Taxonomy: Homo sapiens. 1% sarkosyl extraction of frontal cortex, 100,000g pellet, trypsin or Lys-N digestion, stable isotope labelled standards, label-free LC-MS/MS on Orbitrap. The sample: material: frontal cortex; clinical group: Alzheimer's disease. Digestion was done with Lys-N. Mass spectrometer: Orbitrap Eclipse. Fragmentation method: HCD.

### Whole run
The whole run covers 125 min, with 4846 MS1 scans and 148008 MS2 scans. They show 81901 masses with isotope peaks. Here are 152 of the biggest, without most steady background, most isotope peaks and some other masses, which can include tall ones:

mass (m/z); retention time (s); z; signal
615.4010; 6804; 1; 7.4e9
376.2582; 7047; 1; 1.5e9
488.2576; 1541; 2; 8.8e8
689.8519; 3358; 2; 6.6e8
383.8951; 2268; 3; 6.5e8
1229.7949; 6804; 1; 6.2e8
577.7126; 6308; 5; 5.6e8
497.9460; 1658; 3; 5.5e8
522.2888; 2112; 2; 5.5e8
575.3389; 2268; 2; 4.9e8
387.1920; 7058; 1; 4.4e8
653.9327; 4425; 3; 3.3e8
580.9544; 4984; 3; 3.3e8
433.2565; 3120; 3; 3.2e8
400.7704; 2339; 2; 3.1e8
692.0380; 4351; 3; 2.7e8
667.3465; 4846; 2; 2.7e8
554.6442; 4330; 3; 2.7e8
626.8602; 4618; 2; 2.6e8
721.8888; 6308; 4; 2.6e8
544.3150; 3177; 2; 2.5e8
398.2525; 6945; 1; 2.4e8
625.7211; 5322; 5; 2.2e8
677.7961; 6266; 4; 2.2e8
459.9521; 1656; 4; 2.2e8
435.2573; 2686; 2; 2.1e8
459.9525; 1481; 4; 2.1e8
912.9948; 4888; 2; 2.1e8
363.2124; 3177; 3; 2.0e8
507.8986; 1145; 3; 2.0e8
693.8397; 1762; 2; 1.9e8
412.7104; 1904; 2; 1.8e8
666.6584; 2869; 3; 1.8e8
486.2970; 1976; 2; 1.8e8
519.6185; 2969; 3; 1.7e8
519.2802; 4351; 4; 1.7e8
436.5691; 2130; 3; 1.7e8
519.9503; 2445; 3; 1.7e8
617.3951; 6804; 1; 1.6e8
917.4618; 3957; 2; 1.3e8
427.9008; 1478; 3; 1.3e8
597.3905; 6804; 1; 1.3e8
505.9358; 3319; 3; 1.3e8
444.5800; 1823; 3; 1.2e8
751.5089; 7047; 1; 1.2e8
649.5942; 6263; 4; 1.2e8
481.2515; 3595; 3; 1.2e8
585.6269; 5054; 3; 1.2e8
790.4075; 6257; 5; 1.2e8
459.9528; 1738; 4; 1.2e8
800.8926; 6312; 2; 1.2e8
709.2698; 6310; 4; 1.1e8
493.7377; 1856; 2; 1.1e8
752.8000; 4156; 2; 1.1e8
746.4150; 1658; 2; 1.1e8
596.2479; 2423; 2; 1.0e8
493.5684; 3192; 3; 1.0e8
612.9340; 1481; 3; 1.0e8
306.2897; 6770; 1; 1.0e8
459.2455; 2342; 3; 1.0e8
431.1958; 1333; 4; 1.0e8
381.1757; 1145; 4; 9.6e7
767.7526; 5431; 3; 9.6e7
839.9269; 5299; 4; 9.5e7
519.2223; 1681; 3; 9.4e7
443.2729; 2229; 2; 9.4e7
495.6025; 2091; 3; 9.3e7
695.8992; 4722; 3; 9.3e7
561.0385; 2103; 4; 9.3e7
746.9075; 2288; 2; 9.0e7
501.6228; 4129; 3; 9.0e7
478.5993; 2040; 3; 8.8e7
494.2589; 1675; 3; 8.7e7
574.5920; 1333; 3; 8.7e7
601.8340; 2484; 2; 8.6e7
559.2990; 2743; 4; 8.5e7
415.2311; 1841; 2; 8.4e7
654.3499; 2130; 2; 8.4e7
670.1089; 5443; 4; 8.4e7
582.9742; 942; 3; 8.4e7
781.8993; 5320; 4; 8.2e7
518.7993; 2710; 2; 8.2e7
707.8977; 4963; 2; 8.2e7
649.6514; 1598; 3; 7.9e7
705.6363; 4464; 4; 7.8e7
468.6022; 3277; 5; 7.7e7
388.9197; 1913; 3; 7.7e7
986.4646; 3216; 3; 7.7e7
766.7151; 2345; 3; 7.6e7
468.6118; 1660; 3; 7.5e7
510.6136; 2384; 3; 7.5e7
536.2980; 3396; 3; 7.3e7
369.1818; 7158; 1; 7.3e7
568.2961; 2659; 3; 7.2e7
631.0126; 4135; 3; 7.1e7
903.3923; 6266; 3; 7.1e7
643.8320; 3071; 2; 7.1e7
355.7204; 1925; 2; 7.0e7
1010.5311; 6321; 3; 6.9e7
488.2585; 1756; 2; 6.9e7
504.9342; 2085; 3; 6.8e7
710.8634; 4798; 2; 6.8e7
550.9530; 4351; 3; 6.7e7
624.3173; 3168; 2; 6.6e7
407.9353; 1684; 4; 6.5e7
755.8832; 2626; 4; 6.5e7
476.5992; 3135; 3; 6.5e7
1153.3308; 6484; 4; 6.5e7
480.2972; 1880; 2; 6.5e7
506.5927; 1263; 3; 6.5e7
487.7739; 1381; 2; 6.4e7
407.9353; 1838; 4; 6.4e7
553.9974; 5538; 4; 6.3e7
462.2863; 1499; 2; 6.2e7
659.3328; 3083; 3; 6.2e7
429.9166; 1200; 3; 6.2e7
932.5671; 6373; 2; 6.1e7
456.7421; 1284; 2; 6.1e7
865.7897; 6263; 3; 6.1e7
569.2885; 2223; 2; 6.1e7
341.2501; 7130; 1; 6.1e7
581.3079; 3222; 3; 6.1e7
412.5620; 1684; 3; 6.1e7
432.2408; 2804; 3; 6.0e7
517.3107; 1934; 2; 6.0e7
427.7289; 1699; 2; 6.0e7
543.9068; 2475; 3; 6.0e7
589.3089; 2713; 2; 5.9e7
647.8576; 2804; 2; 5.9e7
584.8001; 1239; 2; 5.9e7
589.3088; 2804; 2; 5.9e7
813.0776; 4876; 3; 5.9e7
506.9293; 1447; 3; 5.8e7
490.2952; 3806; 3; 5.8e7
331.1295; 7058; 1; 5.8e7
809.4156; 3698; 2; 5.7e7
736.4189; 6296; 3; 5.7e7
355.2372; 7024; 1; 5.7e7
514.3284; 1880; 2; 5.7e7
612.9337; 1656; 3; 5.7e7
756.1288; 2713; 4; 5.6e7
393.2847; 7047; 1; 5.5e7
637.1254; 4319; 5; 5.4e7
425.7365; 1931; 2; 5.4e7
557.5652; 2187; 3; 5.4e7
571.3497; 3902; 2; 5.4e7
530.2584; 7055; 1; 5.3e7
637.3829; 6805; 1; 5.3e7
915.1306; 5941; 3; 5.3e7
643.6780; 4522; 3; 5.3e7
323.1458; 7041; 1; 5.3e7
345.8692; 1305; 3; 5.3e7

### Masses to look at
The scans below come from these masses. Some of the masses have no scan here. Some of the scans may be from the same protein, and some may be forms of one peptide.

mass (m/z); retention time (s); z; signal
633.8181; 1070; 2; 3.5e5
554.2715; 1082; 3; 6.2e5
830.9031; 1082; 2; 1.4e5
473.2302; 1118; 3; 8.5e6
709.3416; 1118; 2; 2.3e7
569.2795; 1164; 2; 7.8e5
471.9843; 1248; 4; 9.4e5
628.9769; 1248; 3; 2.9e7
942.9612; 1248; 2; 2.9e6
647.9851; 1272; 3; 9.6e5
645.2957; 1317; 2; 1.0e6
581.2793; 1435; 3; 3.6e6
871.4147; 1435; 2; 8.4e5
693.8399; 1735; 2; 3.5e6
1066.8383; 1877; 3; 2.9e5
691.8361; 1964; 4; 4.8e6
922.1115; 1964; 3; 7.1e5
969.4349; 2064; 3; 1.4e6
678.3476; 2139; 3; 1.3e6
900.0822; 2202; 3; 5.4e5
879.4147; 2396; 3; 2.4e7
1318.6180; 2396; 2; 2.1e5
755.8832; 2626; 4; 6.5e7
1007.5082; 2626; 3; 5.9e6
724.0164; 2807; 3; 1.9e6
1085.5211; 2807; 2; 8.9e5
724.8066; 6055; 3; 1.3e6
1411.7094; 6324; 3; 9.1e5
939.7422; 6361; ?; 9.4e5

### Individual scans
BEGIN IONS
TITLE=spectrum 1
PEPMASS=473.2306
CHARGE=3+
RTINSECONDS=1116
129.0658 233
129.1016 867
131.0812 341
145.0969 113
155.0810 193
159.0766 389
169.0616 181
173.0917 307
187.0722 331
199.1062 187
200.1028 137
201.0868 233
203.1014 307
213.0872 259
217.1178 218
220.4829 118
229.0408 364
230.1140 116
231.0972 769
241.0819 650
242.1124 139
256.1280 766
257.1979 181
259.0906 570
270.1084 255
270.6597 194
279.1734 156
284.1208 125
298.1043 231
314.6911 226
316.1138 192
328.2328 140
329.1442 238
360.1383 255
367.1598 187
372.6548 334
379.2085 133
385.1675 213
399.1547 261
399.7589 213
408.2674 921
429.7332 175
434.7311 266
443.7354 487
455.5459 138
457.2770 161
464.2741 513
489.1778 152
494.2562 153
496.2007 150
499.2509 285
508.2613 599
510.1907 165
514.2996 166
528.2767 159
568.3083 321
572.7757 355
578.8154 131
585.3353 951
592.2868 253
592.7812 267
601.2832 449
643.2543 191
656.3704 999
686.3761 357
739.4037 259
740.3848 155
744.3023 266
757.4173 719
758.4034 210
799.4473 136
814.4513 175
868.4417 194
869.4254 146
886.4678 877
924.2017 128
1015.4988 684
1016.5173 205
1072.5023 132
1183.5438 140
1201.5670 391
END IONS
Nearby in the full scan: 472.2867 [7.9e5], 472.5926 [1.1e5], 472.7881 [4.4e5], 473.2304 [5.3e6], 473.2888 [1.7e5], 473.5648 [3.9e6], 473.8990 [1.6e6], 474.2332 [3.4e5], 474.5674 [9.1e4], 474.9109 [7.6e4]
Suggested sequence: KKAEGAATEEEGTP, 99%
From: Brain acid soluble protein 1 (BASP1, P80723)
Peak labels:
  129.0658 int(GA)
  129.1016 b2^2
  131.0812 int(GT-CO)
  145.0969 int(AT-CO)
  155.0810 int(AT-H2O)
  159.0766 int(GT)
  169.0616 int(EG-H2O)
  173.0917 int(AT)
  187.0722 int(EG)
  199.1062 y2-H2O
  200.1028 int(GAA)
  201.0868 int(AE)
  203.1014 int(TE-CO)
  213.0872 int(TE-H2O)
  217.1178 y2
  231.0972 int(TE)
  241.0819 int(EE-H2O)
  256.1280 y3-H2O
  257.1979 b2
  259.0906 int(EE)
  298.1043 int(EEG-H2O)
  316.1138 int(EEG)
  328.2328 b3
  329.1442 int(AEGA)
  360.1383 int(TEE)
  379.2085 b8^2
  385.1675 y4-H2O
  434.7311 b9-H2O^2
  443.7354 b9^2
  457.2770 b4
  489.1778 int(TEEE)
  499.2509 b10-H2O^2
  508.2613 b10^2
  514.2996 b5
  568.3083 b6-NH3
  572.7757 b11^2
  585.3353 b6
  592.2868 b12-H2O^2
  592.7812 b12-NH3^2
  601.2832 b12^2
  643.2543 y6-H2O
  656.3704 b7
  739.4037 b8-H2O
  740.3848 b8-NH3
  744.3023 y7-H2O
  757.4173 b8
  868.4417 b9-H2O
  869.4254 b9-NH3
  886.4678 b9
  1015.4988 b10
  1183.5438 b12-H2O
  1201.5670 b12

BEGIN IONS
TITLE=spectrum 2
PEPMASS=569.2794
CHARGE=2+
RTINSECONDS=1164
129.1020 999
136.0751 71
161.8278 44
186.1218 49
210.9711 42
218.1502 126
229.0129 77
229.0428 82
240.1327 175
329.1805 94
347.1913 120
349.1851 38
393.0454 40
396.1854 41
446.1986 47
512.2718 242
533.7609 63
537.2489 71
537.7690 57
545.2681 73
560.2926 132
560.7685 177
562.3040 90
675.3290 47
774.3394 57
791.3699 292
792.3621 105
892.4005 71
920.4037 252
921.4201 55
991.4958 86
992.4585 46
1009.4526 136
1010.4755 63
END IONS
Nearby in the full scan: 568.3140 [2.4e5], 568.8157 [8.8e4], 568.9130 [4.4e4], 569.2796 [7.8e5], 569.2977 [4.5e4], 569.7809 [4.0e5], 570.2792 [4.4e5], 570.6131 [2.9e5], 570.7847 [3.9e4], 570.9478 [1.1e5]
Suggested sequence: KGYNVNDEKA, 99%
From: Brain acid soluble protein 1 (BASP1, P80723)
Peak labels:
  136.0751 immonium Y
  186.1218 b2
  218.1502 y2
  329.1805 y3-H2O
  347.1913 y3
  349.1851 b3
  396.1854 b7^2
  446.1986 b4-NH3
  545.2681 b5-NH3
  560.7685 p-NH3^2
  562.3040 b5
  675.3290 y6
  774.3394 b7-NH3
  791.3699 b7
  920.4037 b8
  1009.4526 y9

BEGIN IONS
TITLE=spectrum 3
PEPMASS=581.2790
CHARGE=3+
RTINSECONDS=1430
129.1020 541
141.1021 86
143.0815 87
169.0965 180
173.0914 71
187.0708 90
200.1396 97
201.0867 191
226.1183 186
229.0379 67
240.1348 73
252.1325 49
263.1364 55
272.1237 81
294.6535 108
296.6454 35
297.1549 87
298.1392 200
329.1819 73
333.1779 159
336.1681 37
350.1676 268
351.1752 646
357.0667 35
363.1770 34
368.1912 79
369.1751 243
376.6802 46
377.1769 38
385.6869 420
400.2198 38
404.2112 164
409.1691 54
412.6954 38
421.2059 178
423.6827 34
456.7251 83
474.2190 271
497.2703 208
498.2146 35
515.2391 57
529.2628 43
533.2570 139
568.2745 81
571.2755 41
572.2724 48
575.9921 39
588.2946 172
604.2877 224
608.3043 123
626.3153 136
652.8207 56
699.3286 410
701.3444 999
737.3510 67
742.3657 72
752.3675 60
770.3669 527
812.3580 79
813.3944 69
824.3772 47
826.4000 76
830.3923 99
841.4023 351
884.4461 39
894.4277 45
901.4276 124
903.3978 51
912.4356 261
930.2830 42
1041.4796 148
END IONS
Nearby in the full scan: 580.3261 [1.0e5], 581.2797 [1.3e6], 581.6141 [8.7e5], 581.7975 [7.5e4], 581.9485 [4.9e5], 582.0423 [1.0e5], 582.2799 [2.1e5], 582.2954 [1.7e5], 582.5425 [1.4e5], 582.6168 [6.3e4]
Suggested sequence: KESEPQAAAEPAEAKEG, 99%
From: Brain acid soluble protein 1 (BASP1, P80723)
Peak labels:
  141.1021 int(PA-CO)
  143.0815 int(AA)
  169.0965 int(PA)
  173.0914 b3^2
  187.0708 y2-H2O
  200.1396 int(AK)
  201.0867 int(AE)
  226.1183 int(PQ)
  240.1348 b2-H2O
  272.1237 int(AAE)
  297.1549 int(PQA)
  298.1392 int(AEP)
  329.1819 int(EAK)
  333.1779 y3
  350.1676 b6^2
  351.1752 y7^2
  368.1912 int(PQAA)
  369.1751 int(AAEP)
  376.6802 b7-H2O^2
  377.1769 b7-NH3^2
  385.6869 b7^2
  400.2198 int(AEAK)
  404.2112 y4
  412.6954 b8-NH3^2
  421.2059 b8^2
  456.7251 b9^2
  474.2190 b4
  497.2703 int(PAEAK)
  515.2391 y5-H2O
  533.2570 y5
  568.2745 int(PQAAAE)
  571.2755 b5
  604.2877 y6
  626.3153 int(PAEAKE)
  699.3286 b6
  701.3444 y7
  752.3675 b7-H2O
  770.3669 b7
  824.3772 b8-NH3
  830.3923 y8
  841.4023 b8
  884.4461 a9
  894.4277 b9-H2O
  901.4276 y9
  912.4356 b9
  1041.4796 b10

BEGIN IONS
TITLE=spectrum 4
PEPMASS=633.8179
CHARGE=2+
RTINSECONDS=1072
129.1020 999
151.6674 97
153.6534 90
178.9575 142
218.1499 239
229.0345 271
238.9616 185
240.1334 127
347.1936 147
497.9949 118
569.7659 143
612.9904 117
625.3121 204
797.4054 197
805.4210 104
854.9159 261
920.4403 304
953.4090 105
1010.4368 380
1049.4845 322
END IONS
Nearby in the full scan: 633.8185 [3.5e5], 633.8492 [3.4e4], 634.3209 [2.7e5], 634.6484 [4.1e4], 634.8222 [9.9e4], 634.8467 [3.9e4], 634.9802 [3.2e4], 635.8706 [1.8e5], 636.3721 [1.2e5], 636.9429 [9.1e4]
Compared with scan 2, this peptide measures about 129.08 Da heavier. Shared peaks include scan 2's y2 and y3. Moved by the same mass: that scan's b7 to 920.4403 (b8 here), b8 to 1049.4845 (b9 here).
Suggested sequence: KKGYNVN(deam)DEKA, 65% / KKGYN(deam)VNDEKA, 35%
Same sequence; the site is what is uncertain.
From: Brain acid soluble protein 1 (BASP1, P80723)
Peak labels for the first candidate:
  218.1499 y2
  347.1936 y3
  569.7659 y10^2
  625.3121 p-NH3^2
  805.4210 b7
  920.4403 b8
  953.4090 y8
  1010.4368 y9
  1049.4845 b9

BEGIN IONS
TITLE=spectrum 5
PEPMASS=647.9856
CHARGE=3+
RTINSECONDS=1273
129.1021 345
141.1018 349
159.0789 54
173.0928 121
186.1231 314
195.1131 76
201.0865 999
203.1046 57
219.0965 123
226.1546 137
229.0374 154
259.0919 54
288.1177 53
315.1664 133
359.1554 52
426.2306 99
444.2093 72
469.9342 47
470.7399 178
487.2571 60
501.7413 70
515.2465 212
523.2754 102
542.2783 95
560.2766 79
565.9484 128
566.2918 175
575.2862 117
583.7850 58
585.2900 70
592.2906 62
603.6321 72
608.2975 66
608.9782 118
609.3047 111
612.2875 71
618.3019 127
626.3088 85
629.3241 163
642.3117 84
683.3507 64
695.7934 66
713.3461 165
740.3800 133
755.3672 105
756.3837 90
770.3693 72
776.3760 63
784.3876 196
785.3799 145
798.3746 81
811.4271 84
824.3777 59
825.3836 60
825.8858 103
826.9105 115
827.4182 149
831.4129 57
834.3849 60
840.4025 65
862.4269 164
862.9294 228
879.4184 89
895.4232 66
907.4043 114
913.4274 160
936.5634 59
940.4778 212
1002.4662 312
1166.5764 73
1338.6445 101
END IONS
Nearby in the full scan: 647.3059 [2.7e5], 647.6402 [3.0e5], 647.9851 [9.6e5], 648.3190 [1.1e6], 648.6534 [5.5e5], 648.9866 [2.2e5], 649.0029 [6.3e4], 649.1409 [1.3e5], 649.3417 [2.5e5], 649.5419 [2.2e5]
Suggested sequence: (cam)-KEEAPKAEPEKTEGAAEA, 60% / K(cam)EEAPKAEPEKTEGAAEA, 15% / KE(cam)EAPKAEPEKTEGAAEA, 10%
Same sequence; the site is what is uncertain.
From: Brain acid soluble protein 1 (BASP1, P80723)
Peak labels for the first candidate:
  186.1231 b1
  201.0865 y2-H2O
  219.0965 y2
  288.1177 int(TEG)
  315.1664 b2
  359.1554 int(TEGA)
  426.2306 int(EAPK)
  444.2093 b3
  470.7399 b8^2
  501.7413 y10^2
  515.2465 b4
  583.7850 b10^2
  585.2900 int(PEKTE)
  612.2875 b5
  642.3117 p-NH3^3
  740.3800 b6
  776.3760 y8
  811.4271 b7
  826.9105 b15^2
  827.4182 b15^2 13C
  862.4269 b16^2
  862.9294 b16^2 13C
  940.4778 b8
  1002.4662 y10
  1166.5764 b10

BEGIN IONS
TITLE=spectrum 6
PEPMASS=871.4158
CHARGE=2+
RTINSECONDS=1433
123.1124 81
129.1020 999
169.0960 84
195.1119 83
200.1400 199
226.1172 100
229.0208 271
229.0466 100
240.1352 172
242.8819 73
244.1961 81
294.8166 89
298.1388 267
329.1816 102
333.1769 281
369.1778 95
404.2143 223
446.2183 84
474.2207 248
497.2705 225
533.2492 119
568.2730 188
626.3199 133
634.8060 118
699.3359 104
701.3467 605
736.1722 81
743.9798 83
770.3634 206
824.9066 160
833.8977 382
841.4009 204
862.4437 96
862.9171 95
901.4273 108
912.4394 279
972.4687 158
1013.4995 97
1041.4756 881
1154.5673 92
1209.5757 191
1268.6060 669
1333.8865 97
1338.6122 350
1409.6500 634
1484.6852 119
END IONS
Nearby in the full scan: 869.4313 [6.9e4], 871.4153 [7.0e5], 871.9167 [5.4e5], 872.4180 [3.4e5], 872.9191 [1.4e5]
The same neutral mass as scan 3, at another charge and at about the same time. The peaks in common include that scan's b8, b9, b10, y3, y4, y5, y7 and y9.
Suggested sequence: KESEPQAAAEPAEAKEG, 99%
From: Brain acid soluble protein 1 (BASP1, P80723)
Peak labels:
  169.0960 int(PA)
  200.1400 int(AK)
  226.1172 int(PQ)
  240.1352 b2-H2O
  298.1388 int(AEP)
  329.1816 int(EAK)
  333.1769 y3
  369.1778 int(AAEP)
  404.2143 y4
  474.2207 b4
  497.2705 int(PAEAK)
  533.2492 y5
  568.2730 int(PQAAAE)
  634.8060 y13^2
  699.3359 b6
  701.3467 y7
  770.3634 b7
  824.9066 b16-H2O^2
  833.8977 b16^2
  841.4009 b8
  862.9171 p-NH3^2
  901.4273 y9
  912.4394 b9
  972.4687 y10
  1041.4756 b10
  1209.5757 b12
  1268.6060 y13
  1338.6122 b13
  1409.6500 b14
  1484.6852 y15

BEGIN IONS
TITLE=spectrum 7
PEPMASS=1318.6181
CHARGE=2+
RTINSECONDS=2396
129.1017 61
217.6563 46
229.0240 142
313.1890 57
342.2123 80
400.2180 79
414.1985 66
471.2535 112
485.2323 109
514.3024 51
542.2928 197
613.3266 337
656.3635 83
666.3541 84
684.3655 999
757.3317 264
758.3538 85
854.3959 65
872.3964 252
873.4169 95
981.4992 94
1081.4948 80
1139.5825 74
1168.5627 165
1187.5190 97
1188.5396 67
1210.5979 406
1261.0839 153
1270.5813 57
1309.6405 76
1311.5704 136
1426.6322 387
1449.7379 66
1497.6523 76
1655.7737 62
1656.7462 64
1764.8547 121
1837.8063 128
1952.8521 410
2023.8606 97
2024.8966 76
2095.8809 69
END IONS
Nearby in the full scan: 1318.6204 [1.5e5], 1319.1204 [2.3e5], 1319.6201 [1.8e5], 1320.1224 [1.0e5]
Suggested sequence: KAAEAAAAPAESAAPAAGEEPSKEEGEP, 90%
From: Brain acid soluble protein 1 (BASP1, P80723)
Peak labels:
  313.1890 int(PSK)
  400.2180 b4
  471.2535 b5
  542.2928 b6
  613.3266 b7
  666.3541 b8-H2O
  684.3655 b8
  757.3317 y7-H2O
  854.3959 y8-H2O
  872.3964 y8
  981.4992 b11
  1139.5825 b13
  1187.5190 y11
  1210.5979 b14
  1261.0839 b27^2
  1311.5704 y13-H2O
  1426.6322 y14
  1449.7379 b17
  1497.6523 y15
  1764.8547 b20
  1837.8063 y19-H2O
  1952.8521 y20

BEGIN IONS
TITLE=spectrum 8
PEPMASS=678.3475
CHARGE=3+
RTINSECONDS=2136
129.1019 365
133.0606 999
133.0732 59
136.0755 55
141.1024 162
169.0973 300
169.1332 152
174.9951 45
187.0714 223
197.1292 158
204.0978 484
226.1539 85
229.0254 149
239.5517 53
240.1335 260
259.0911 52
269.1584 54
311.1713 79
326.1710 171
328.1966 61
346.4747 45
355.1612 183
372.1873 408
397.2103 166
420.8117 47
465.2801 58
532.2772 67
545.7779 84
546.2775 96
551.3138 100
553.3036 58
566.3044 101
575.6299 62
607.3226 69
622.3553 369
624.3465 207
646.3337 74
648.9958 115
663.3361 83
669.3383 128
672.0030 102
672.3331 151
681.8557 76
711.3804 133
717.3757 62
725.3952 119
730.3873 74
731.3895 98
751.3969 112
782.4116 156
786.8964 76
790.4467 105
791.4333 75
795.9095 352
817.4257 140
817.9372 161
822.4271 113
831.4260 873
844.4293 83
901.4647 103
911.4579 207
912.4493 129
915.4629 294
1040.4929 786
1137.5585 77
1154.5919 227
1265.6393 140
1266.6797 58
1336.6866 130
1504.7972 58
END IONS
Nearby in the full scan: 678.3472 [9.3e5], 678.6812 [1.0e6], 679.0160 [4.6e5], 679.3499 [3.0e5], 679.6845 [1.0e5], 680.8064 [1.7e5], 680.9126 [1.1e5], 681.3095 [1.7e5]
Suggested sequence: KAQGPAASAEEPKPVEAPAAN, 99%
From: Brain acid soluble protein 1 (BASP1, P80723)
Peak labels:
  133.0606 y1
  141.1024 int(PA-CO)
  169.0973 int(PA)
  169.1332 int(PV-CO)
  187.0714 y2-NH3
  197.1292 int(PV)
  204.0978 y2
  226.1539 int(PK)
  240.1335 int(PAA)
  259.0911 int(EE)
  311.1713 b3-NH3
  326.1710 int(PVE)
  328.1966 b3
  355.1612 y4-NH3
  372.1873 y4
  397.2103 int(PVEA)
  553.3036 b6
  607.3226 b7-NH3
  622.3553 int(PKPVEA)
  624.3465 b7
  672.3331 p-H2O^3
  681.8557 b14^2
  711.3804 b8
  731.3895 b15^2
  782.4116 b9
  786.8964 b16-H2O^2
  795.9095 b16^2
  822.4271 b17-H2O^2
  831.4260 b17^2
  844.4293 y18-H2O^2
  911.4579 b10
  915.4629 b19^2
  1040.4929 b11
  1137.5585 b12
  1265.6393 b13

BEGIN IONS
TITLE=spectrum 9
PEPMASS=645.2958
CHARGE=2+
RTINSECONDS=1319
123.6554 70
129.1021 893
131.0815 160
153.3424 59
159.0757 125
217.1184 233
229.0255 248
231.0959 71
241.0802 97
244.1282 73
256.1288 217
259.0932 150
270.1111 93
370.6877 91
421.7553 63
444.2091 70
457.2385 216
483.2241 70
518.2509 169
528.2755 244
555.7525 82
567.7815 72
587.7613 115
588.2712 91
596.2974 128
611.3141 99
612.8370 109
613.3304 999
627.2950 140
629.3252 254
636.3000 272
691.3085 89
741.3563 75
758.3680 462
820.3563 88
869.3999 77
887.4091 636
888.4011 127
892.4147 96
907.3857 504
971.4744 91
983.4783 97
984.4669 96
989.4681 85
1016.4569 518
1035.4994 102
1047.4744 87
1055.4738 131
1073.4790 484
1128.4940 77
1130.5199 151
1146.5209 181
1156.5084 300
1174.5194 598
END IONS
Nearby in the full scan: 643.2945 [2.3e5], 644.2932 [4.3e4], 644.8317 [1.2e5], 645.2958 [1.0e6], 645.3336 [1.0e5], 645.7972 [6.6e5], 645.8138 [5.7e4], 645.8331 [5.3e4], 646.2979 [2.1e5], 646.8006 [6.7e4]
Compared with scan 1, this peptide measures about 128.09 Da lighter. The peaks in common include scan 1's y2. Moved by the same mass: scan 1's b6 to 457.2385 (b5 here), b7 to 528.2755 (b6 here), b8 to 629.3252 (b7 here), b9 to 758.3680 (b8 here), b10 to 887.4091 (b9 here).
Suggested sequence: KAEGAATEEEGTP, 99%
From: Brain acid soluble protein 1 (BASP1, P80723)
Peak labels:
  131.0815 int(GT-CO)
  159.0757 int(GT)
  217.1184 y2
  231.0959 int(TE)
  241.0802 int(EE-H2O)
  244.1282 int(AAT)
  256.1288 y3-H2O
  259.0932 int(EE)
  370.6877 b8-H2O^2
  444.2091 b9^2
  457.2385 b5
  528.2755 b6
  587.7613 b12^2
  611.3141 b7-H2O
  629.3252 b7
  636.3000 p-H2O^2
  758.3680 b8
  869.3999 b9-H2O
  887.4091 b9
  1016.4569 b10
  1055.4738 b11-H2O
  1073.4790 b11
  1146.5209 a12
  1156.5084 b12-H2O
  1174.5194 b12

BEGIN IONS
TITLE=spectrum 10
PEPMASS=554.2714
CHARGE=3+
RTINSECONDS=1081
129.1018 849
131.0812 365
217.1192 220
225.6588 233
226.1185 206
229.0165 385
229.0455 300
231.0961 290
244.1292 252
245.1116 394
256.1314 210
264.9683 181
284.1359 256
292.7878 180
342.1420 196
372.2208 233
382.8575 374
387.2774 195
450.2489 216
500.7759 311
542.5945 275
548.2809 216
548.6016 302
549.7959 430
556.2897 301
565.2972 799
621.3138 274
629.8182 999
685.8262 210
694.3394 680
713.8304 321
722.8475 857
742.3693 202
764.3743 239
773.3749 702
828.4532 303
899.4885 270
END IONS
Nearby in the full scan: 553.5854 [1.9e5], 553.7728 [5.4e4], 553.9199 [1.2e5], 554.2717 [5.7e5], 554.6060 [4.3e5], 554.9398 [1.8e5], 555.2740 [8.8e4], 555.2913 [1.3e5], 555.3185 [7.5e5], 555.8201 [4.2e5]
Against scan 1, this peptide measures about 243.12 Da heavier. Recurring here: scan 1's y2. Shifted by that mass, divided by the ion's charge: scan 1's b6 to 828.4532 (b8 here), b7 to 899.4885 (b9 here), b8^2 to 500.7759 (b10^2 here), b9^2 to 565.2972 (b11^2 here), b10^2 to 629.8182 (b12^2 here).
Suggested sequence: KDKKAEGAATEEEGTP, 99%
From: Brain acid soluble protein 1 (BASP1, P80723)
Peak labels:
  217.1192 y2
  226.1185 b2-H2O
  231.0961 int(TE)
  244.1292 b2
  256.1314 y3-H2O
  372.2208 b3
  450.2489 b9^2
  500.7759 b10^2
  548.6016 p-NH3^3
  556.2897 b11-H2O^2
  565.2972 b11^2
  621.3138 b12-NH3^2
  629.8182 b12^2
  685.8262 b13-NH3^2
  694.3394 b13^2
  722.8475 b14^2
  764.3743 b15-H2O^2
  773.3749 b15^2
  828.4532 b8
  899.4885 b9

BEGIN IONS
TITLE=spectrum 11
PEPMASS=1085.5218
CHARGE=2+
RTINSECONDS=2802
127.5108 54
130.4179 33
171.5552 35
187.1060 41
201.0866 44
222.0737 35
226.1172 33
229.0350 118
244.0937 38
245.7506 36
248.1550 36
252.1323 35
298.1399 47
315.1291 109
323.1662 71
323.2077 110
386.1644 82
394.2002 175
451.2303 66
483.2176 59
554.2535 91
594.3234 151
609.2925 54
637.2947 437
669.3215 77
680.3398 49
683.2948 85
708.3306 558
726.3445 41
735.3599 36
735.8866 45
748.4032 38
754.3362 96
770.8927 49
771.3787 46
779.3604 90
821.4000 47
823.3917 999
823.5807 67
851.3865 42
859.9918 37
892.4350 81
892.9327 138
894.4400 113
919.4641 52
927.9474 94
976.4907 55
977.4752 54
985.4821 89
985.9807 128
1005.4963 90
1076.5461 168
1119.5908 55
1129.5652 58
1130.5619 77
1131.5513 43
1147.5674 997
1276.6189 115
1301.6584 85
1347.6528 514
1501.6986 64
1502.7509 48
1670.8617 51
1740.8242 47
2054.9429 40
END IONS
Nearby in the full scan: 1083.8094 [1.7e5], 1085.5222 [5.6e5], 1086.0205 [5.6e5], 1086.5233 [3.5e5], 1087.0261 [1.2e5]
Suggested sequence: AEPPKAPEQEQAAPGPAAGGEAP, 99%
From: Brain acid soluble protein 1 (BASP1, P80723)
Peak labels:
  187.1060 y2
  201.0866 b2
  226.1172 int(APG)
  244.0937 int(GGE)
  252.1323 int(PGP)
  298.1399 b3
  315.1291 int(AGGE)
  323.2077 int(PPK)
  386.1644 int(QEQ)
  451.2303 int(PGPAAG)
  483.2176 y6-H2O
  554.2535 y7-H2O
  594.3234 b6
  669.3215 y8
  683.2948 int(PEQEQA)
  708.3306 y9-H2O
  726.3445 y9
  823.3917 y10
  894.4400 y11
  927.9474 b20^2
  976.4907 y21-H2O^2
  985.4821 y21^2
  985.9807 y21^2 13C
  1276.6189 b12
  1347.6528 b13
  1501.6986 b15
  1740.8242 b18
  2054.9429 b22

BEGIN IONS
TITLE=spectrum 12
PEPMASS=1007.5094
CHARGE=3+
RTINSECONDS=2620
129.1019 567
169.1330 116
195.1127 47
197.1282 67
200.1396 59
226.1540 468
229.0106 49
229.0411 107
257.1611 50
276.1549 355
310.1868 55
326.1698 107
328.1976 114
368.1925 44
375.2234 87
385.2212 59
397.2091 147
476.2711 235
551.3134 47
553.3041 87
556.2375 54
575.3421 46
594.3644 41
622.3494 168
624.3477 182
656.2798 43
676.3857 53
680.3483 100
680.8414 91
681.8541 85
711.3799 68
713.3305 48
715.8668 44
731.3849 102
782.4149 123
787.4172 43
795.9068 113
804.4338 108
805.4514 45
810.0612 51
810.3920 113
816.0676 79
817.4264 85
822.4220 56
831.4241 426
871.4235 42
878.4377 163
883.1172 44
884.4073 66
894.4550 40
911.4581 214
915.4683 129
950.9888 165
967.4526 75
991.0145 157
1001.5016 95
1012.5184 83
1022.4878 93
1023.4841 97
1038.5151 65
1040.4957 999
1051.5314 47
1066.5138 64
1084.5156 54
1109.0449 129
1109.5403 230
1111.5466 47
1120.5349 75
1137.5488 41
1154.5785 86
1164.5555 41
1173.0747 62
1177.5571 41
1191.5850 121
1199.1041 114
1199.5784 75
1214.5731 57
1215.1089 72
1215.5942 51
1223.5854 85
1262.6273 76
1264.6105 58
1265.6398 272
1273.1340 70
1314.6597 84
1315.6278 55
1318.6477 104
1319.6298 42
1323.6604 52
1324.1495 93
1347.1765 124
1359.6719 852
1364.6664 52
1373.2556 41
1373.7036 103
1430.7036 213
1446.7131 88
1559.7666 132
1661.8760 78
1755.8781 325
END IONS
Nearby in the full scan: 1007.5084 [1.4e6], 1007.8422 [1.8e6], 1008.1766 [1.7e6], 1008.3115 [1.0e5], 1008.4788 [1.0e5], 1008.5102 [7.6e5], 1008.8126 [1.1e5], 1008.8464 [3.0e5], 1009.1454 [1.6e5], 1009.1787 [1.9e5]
Against scan 8, this peptide measures about 987.49 Da heavier. Shared peaks include that scan's b11, b12, b13, b14^2, b15^2, b16^2, b17^2 and b19^2. Moved by the same mass: that scan's y1 to 1120.5349 (y10 here), y2 to 1191.5850 (y11 here), y4 to 1359.6719 (y13 here).
Suggested sequence: KAQGPAASAEEPKPVEAPAANSDQTVTVKE, 99%
From: Brain acid soluble protein 1 (BASP1, P80723)
Peak labels:
  169.1330 int(PV-CO)
  197.1282 int(PV)
  200.1396 b2
  226.1540 int(PK)
  276.1549 y2
  310.1868 b3-H2O
  326.1698 int(PVE)
  328.1976 b3
  368.1925 b4-NH3
  375.2234 y3
  385.2212 b4
  397.2091 int(PVEA)
  476.2711 y4
  553.3041 b6
  556.2375 int(PAANSD)
  575.3421 y5
  624.3477 b7
  676.3857 y6
  680.3483 y13^2
  681.8541 b14^2
  711.3799 b8
  715.8668 y14^2
  731.3849 b15^2
  782.4149 b9
  787.4172 y7-NH3
  795.9068 b16^2
  804.4338 y7
  822.4220 b17-H2O^2
  831.4241 b17^2
  878.4377 y17^2
  911.4581 b10
  915.4683 b19^2
  950.9888 b20^2
  991.0145 y19^2
  1001.5016 p-H2O^3
  1022.4878 b11-H2O
  1023.4841 b11-NH3
  1040.4957 b11
  1051.5314 b22^2
  1109.0449 b23^2
  1109.5403 b23^2 13C
  1111.5466 y21-NH3^2
  1120.5349 y10
  1137.5488 b12
  1164.5555 b24-NH3^2
  1173.0747 b24^2
  1191.5850 y11
  1199.1041 y23^2
  1214.5731 b25-H2O^2
  1223.5854 b25^2
  1262.6273 y12
  1264.6105 b26-NH3^2
  1265.6398 b13
  1273.1340 b26^2
  1314.6597 b27-H2O^2
  1318.6477 y26^2
  1323.6604 b27^2
  1347.1765 y27^2
  1359.6719 y13
  1364.6664 b28-NH3^2
  1430.7036 y14
  1446.7131 y29^2
  1559.7666 y15
  1661.8760 b17
  1755.8781 y17

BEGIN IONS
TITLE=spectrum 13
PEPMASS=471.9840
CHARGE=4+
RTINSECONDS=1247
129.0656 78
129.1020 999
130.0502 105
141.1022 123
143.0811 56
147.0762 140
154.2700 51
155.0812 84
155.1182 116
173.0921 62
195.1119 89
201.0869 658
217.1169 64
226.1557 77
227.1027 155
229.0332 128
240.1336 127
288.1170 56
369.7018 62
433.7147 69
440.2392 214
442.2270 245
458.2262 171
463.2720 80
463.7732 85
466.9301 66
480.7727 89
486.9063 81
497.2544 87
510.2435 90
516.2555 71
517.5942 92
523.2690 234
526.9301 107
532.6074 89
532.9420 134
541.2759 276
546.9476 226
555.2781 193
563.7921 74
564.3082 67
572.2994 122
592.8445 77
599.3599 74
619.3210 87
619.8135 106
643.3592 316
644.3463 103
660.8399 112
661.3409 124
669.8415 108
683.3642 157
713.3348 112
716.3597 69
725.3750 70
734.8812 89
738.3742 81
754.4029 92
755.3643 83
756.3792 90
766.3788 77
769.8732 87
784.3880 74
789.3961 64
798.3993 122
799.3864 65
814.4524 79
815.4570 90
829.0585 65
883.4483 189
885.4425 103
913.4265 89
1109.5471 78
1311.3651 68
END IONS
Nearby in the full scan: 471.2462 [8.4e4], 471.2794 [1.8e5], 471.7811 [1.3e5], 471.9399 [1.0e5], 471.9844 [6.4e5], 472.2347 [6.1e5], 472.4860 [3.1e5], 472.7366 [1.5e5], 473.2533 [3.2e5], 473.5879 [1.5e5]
Suggested sequence: KEEAPKAEPEKTEGAAEA, 99%
From: Brain acid soluble protein 1 (BASP1, P80723)
Peak labels:
  201.0869 y2-H2O
  240.1336 b2-H2O
  288.1170 int(TEG)
  433.7147 b8-NH3^2
  442.2270 b8^2
  458.2262 b4
  532.6074 b15^3
  532.9420 b15^3 13C
  555.2781 b5
  619.3210 b11^2
  660.8399 b12-H2O^2
  661.3409 b12-NH3^2
  669.8415 b12^2
  683.3642 b6
  725.3750 b13-H2O^2
  754.4029 b7
  789.3961 b15-H2O^2
  798.3993 b15^2
  883.4483 b8
  1109.5471 b10

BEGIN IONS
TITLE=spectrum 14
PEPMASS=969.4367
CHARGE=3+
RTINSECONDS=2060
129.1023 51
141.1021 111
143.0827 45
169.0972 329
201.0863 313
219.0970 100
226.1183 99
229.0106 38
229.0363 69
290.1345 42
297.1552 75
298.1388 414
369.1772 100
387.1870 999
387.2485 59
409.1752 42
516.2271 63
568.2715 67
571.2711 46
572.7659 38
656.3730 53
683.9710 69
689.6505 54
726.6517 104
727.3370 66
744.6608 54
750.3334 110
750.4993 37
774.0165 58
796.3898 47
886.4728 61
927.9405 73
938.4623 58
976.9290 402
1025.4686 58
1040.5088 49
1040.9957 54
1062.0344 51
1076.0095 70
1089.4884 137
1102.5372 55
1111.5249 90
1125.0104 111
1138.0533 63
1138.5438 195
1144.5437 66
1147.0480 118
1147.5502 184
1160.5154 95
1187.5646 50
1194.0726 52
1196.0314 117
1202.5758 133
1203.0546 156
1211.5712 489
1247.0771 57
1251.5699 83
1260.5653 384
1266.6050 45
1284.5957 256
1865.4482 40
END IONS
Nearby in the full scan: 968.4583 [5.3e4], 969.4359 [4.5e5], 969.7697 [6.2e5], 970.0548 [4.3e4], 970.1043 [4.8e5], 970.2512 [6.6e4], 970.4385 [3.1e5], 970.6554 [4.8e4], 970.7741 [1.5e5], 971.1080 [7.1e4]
Relative to scan 1, this peptide measures about 1488.62 Da heavier. Shared peaks include scan 1's b2^2, b7 and b9.
Suggested sequence: KKAEGAATEEEGT(ph)PKESEPQAAAEPAEA, 75% / KKAEGAATEEEGTPKES(ph)EPQAAAEPAEA, 10%
Same sequence; the site is what is uncertain.
From: Brain acid soluble protein 1 (BASP1, P80723)
Peak labels for the first candidate:
  129.1023 b2^2
  141.1021 int(PA-CO)
  143.0827 int(AA)
  169.0972 int(PA)
  201.0863 y2-H2O
  219.0970 y2
  226.1183 int(PQ)
  290.1345 y3
  297.1552 int(PQA)
  298.1388 int(AEP)
  369.1772 y4-H2O
  387.1870 y4
  516.2271 y5
  568.2715 int(PQAAAE)
  571.2711 int(PKESE)
  656.3730 b7
  886.4728 b9
  927.9405 b18-H3PO4^2
  976.9290 b18^2
  1025.4686 b19^2
  1040.5088 b20-H3PO4^2
  1076.0095 b21-H3PO4^2
  1089.4884 b20^2
  1111.5249 b22-H3PO4^2
  1125.0104 b21^2
  1144.5437 b11
  1147.0480 b23-H3PO4^2
  1147.5502 b23-H3PO4^2 13C
  1160.5154 b22^2
  1196.0314 b23^2
  1211.5712 b24-H3PO4^2
  1251.5699 b24-H2O^2
  1260.5653 b24^2
  1284.5957 b13-H3PO4

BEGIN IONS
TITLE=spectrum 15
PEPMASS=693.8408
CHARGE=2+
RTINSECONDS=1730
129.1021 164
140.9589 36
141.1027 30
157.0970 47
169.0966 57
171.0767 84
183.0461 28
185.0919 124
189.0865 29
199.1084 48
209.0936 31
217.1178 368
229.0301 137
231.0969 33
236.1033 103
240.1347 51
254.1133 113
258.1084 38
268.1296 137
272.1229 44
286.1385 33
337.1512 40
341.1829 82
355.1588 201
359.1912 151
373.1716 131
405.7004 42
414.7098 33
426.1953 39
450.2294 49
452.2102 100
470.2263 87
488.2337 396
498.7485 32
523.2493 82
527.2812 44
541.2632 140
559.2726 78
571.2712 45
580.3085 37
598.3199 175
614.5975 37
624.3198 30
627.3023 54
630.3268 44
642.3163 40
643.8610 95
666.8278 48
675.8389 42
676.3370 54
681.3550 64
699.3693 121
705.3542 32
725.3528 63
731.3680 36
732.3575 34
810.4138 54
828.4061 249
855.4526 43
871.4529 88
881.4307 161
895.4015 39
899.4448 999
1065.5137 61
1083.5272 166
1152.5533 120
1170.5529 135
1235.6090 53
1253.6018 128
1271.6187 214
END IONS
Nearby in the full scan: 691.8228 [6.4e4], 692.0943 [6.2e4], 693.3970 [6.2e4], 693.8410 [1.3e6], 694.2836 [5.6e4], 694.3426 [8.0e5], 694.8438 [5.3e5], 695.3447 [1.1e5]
Suggested sequence: KETPAATEAPSSTP, 99%
From: Brain acid soluble protein 1 (BASP1, P80723)
Peak labels:
  141.1027 int(PA-CO)
  157.0970 int(PS-CO)
  169.0966 int(PA)
  171.0767 int(ST-H2O)
  185.0919 int(PS)
  189.0865 int(ST)
  199.1084 y2-H2O
  217.1178 y2
  231.0969 int(ET)
  240.1347 b2-H2O
  254.1133 int(PSS-H2O)
  272.1229 int(PSS)
  286.1385 y3-H2O
  341.1829 b3-H2O
  359.1912 b3
  373.1716 y4-H2O
  405.7004 b8-H2O^2
  414.7098 b8^2
  450.2294 b9^2
  470.2263 y5-H2O
  488.2337 y5
  498.7485 b10^2
  527.2812 b5
  541.2632 y6-H2O
  559.2726 y6
  580.3085 b6-H2O
  598.3199 b6
  627.3023 b13-H2O^2
  681.3550 b7-H2O
  699.3693 b7
  828.4061 b8
  871.4529 a9
  881.4307 b9-H2O
  899.4448 b9
  1065.5137 b11-H2O
  1083.5272 b11
  1152.5533 b12-H2O
  1170.5529 b12
  1253.6018 b13-H2O
  1271.6187 b13

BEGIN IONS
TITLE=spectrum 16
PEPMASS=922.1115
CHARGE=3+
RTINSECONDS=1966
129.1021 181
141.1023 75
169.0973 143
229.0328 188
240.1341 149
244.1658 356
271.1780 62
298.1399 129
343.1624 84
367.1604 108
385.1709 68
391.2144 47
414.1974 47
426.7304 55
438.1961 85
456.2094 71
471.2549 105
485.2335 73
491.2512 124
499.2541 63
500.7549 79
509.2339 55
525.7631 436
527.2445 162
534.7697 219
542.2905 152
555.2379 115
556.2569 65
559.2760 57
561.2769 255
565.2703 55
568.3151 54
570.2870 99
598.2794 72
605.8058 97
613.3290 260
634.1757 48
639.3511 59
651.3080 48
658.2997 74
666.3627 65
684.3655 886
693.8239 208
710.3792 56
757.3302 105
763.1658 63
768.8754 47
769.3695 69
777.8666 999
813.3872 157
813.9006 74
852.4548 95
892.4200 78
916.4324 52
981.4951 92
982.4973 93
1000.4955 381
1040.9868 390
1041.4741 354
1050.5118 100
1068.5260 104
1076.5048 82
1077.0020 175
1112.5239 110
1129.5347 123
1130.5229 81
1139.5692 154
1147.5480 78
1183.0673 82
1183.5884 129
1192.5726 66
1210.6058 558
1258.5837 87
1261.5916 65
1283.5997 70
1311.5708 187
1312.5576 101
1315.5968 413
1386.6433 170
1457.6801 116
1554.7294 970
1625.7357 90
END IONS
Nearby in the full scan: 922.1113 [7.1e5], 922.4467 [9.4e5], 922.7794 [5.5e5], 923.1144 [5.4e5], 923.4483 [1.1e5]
Compared with scan 7, this peptide measures about 128.09 Da heavier. Shared peaks include scan 7's b5, b6, b7, b8, b11, b13 and b14. Shifted by that mass: that scan's y8 to 1000.4955 (y9 here), y11 to 1315.5968 (y12 here), y14 to 1554.7294 (y15 here).
Suggested sequence: KAAEAAAAPAESAAPAAGEEPSKEEGEPK, 99%
From: Brain acid soluble protein 1 (BASP1, P80723)
Peak labels:
  129.1021 y1-H2O
  141.1023 int(AP-CO)
  169.0973 int(AP)
  240.1341 int(AAP)
  244.1658 y2
  271.1780 b3
  298.1399 int(PAE)
  343.1624 int(AAEA)
  385.1709 int(PAES)
  391.2144 b9^2
  426.7304 b10^2
  456.2094 int(PAESA)
  471.2549 b5
  491.2512 b11^2
  500.7549 y9^2
  525.7631 b12-H2O^2
  527.2445 int(PAESAA)
  534.7697 b12^2
  542.2905 b6
  555.2379 int(PAAGEE)
  559.2760 y5
  561.2769 b13-H2O^2
  565.2703 y10^2
  570.2870 b13^2
  605.8058 b14^2
  613.3290 b7
  658.2997 y12^2
  666.3627 b8-H2O
  684.3655 b8
  693.8239 y13^2
  777.8666 y15^2
  813.3872 y16^2
  852.4548 b10
  892.4200 y18^2
  916.4324 p-NH3^3
  981.4951 b11
  982.4973 y9-H2O
  1000.4955 y9
  1040.9868 y21^2
  1050.5118 b12-H2O
  1068.5260 b12
  1076.5048 y22^2
  1077.0020 y22^2 13C
  1112.5239 y10-NH3
  1129.5347 y10
  1139.5692 b13
  1147.5480 y24^2
  1183.0673 y25^2
  1210.6058 b14
  1258.5837 y11
  1315.5968 y12
  1386.6433 y13
  1457.6801 y14
  1554.7294 y15

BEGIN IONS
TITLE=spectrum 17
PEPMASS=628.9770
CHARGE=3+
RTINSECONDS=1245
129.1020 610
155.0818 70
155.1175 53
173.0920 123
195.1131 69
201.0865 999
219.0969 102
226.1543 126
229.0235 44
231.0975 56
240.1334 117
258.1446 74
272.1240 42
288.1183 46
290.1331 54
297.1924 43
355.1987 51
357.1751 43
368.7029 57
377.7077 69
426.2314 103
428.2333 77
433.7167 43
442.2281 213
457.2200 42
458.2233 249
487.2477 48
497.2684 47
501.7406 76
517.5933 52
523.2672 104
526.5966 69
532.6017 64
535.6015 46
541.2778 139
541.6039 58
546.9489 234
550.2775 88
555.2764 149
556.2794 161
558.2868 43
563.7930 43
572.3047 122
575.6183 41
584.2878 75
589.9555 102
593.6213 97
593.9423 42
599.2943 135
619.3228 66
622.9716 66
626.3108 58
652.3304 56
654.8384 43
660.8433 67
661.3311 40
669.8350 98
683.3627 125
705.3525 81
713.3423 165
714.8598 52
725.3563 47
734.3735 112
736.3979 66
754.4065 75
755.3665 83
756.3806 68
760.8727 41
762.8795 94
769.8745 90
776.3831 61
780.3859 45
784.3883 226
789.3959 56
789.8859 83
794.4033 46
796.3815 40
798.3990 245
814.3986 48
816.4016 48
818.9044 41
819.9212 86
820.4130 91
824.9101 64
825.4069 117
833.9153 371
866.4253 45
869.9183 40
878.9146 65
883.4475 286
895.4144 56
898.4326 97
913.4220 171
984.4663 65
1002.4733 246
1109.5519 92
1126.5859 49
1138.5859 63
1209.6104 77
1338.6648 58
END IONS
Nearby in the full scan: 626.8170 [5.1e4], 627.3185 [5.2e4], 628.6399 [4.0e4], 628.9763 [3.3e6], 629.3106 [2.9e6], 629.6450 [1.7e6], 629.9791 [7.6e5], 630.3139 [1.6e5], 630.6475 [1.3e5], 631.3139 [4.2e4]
Same neutral mass as scan 13, in a different charge state and at about the same time. Shared peaks include scan 13's b5, b6, b7, b8, b8^2, b10, b11^2 and b15^2.
Suggested sequence: KEEAPKAEPEKTEGAAEA, 99%
From: Brain acid soluble protein 1 (BASP1, P80723)
Peak labels:
  201.0865 y2-H2O
  219.0969 y2
  226.1543 int(PK)
  231.0975 int(TE)
  240.1334 b2-H2O
  258.1446 b2
  272.1240 y3-H2O
  288.1183 int(TEG)
  290.1331 y3
  297.1924 int(APK)
  355.1987 int(PEK)
  368.7029 b7-H2O^2
  377.7077 b7^2
  426.2314 int(EAPK)
  433.7167 b8-NH3^2
  442.2281 b8^2
  458.2233 b4
  501.7406 y10^2
  555.2764 b5
  619.3228 b11^2
  622.9716 p-H2O^3
  652.3304 int(PKAEPE)
  660.8433 b12-H2O^2
  661.3311 b12-NH3^2
  683.3627 b6
  705.3525 y14-H2O^2
  725.3563 b13-H2O^2
  734.3735 b13^2
  736.3979 b7-H2O
  754.4065 b7
  762.8795 b14^2
  776.3831 y8
  789.3959 b15-H2O^2
  789.8859 b15-NH3^2
  798.3990 b15^2
  814.3986 y16^2
  824.9101 b16-H2O^2
  825.4069 b16-NH3^2
  833.9153 b16^2
  866.4253 b8-NH3
  869.9183 y17-H2O^2
  878.9146 y17^2
  883.4475 b8
  898.4326 b17^2
  984.4663 y10-H2O
  1002.4733 y10
  1109.5519 b10

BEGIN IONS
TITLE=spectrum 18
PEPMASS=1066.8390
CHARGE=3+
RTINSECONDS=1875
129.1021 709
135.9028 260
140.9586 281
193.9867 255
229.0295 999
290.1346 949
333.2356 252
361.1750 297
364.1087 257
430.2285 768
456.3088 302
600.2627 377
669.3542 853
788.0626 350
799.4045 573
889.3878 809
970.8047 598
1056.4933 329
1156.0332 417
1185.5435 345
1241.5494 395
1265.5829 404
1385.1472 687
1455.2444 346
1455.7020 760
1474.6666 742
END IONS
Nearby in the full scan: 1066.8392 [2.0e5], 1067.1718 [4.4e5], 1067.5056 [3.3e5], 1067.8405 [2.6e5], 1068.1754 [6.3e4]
Suggested sequence: KTEAPAAPAAQETKSDGAPASDSKPGSSEAAPSS, 60%
From: Brain acid soluble protein 1 (BASP1, P80723), if the peptide is right
Peak labels:
  290.1346 y3
  361.1750 y4
  430.2285 b4
  669.3542 b7
  889.3878 y10
  1265.5829 y27^2
  1385.1472 y30^2
  1474.6666 y16

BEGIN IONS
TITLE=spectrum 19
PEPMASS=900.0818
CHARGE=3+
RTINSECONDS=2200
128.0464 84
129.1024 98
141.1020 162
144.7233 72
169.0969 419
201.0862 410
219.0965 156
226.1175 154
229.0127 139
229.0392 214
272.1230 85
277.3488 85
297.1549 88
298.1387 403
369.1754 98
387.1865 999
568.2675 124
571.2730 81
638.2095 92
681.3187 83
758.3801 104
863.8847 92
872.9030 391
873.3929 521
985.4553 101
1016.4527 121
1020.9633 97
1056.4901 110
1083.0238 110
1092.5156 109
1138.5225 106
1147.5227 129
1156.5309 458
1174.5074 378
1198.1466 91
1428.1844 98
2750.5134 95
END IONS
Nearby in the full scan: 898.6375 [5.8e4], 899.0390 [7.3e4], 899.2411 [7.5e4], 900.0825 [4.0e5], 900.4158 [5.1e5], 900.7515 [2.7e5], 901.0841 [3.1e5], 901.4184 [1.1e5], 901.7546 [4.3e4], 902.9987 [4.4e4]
Relative to scan 9, the neutral mass is about 1408.65 Da heavier. Shared peaks include that scan's b8, b10 and b12.
Suggested sequence: KAEGAATEEEGTPKESEPQAAAEPAEA, 90%
From: Brain acid soluble protein 1 (BASP1, P80723)
Peak labels:
  141.1020 int(PA-CO)
  169.0969 int(PA)
  201.0862 y2-H2O
  219.0965 y2
  226.1175 int(PQ)
  272.1230 y3-H2O
  297.1549 int(PQA)
  298.1387 int(AEP)
  369.1754 b4-NH3
  387.1865 y4
  571.2730 int(PKESE)
  758.3801 b8
  863.8847 b17-H2O^2
  872.9030 b17^2
  985.4553 b19^2
  1016.4527 b10
  1020.9633 b20^2
  1056.4901 b21^2
  1083.0238 b22-H2O^2
  1147.5227 b23-H2O^2
  1156.5309 b23^2
  1174.5074 b12

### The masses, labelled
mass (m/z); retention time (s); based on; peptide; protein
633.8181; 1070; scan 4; KKGYNVN(deam)DEKA (site uncertain); BASP1
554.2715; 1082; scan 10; KDKKAEGAATEEEGTP; BASP1
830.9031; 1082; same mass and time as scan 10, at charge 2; KDKKAEGAATEEEGTP; BASP1
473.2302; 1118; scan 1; KKAEGAATEEEGTP; BASP1
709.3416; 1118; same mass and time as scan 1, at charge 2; KKAEGAATEEEGTP; BASP1
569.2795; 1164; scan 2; KGYNVNDEKA; BASP1
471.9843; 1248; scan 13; KEEAPKAEPEKTEGAAEA; BASP1
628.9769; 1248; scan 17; KEEAPKAEPEKTEGAAEA; BASP1
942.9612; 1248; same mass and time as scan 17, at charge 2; KEEAPKAEPEKTEGAAEA; BASP1
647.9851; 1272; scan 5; (cam)-KEEAPKAEPEKTEGAAEA (site uncertain); BASP1
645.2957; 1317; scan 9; KAEGAATEEEGTP; BASP1
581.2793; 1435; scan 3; KESEPQAAAEPAEAKEG; BASP1
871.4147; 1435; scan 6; KESEPQAAAEPAEAKEG; BASP1
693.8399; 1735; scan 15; KETPAATEAPSSTP; BASP1
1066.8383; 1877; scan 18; KTEAPAAPAAQETKSDGAPASDSKPGSSEAAPSS (uncertain); BASP1, if the peptide is right
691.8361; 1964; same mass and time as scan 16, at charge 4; KAAEAAAAPAESAAPAAGEEPSKEEGEPK; BASP1
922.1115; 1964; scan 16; KAAEAAAAPAESAAPAAGEEPSKEEGEPK; BASP1
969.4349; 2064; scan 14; KKAEGAATEEEGT(ph)PKESEPQAAAEPAEA (site uncertain); BASP1
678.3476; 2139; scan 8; KAQGPAASAEEPKPVEAPAAN; BASP1
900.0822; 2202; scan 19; KAEGAATEEEGTPKESEPQAAAEPAEA; BASP1
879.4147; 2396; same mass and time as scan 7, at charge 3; KAAEAAAAPAESAAPAAGEEPSKEEGEP; BASP1
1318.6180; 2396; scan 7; KAAEAAAAPAESAAPAAGEEPSKEEGEP; BASP1
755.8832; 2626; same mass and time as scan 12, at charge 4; KAQGPAASAEEPKPVEAPAANSDQTVTVKE; BASP1
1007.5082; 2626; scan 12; KAQGPAASAEEPKPVEAPAANSDQTVTVKE; BASP1
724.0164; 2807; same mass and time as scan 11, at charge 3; AEPPKAPEQEQAAPGPAAGGEAP; BASP1
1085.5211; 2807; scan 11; AEPPKAPEQEQAAPGPAAGGEAP; BASP1
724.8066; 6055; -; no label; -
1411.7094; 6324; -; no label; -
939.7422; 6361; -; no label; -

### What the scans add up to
- Scans 1, 2, 3, 4, 5, 6, 7, 8, 9, 10, 11, 12, 13, 14, 15, 16, 17 and 19: 15 peptides of Brain acid soluble protein 1 (BASP1, P80723). These scans cover residues 9-19, 22-54, 79-96, 98-149 and 184-227 of its 227 residues. Scan 18 may belong here too.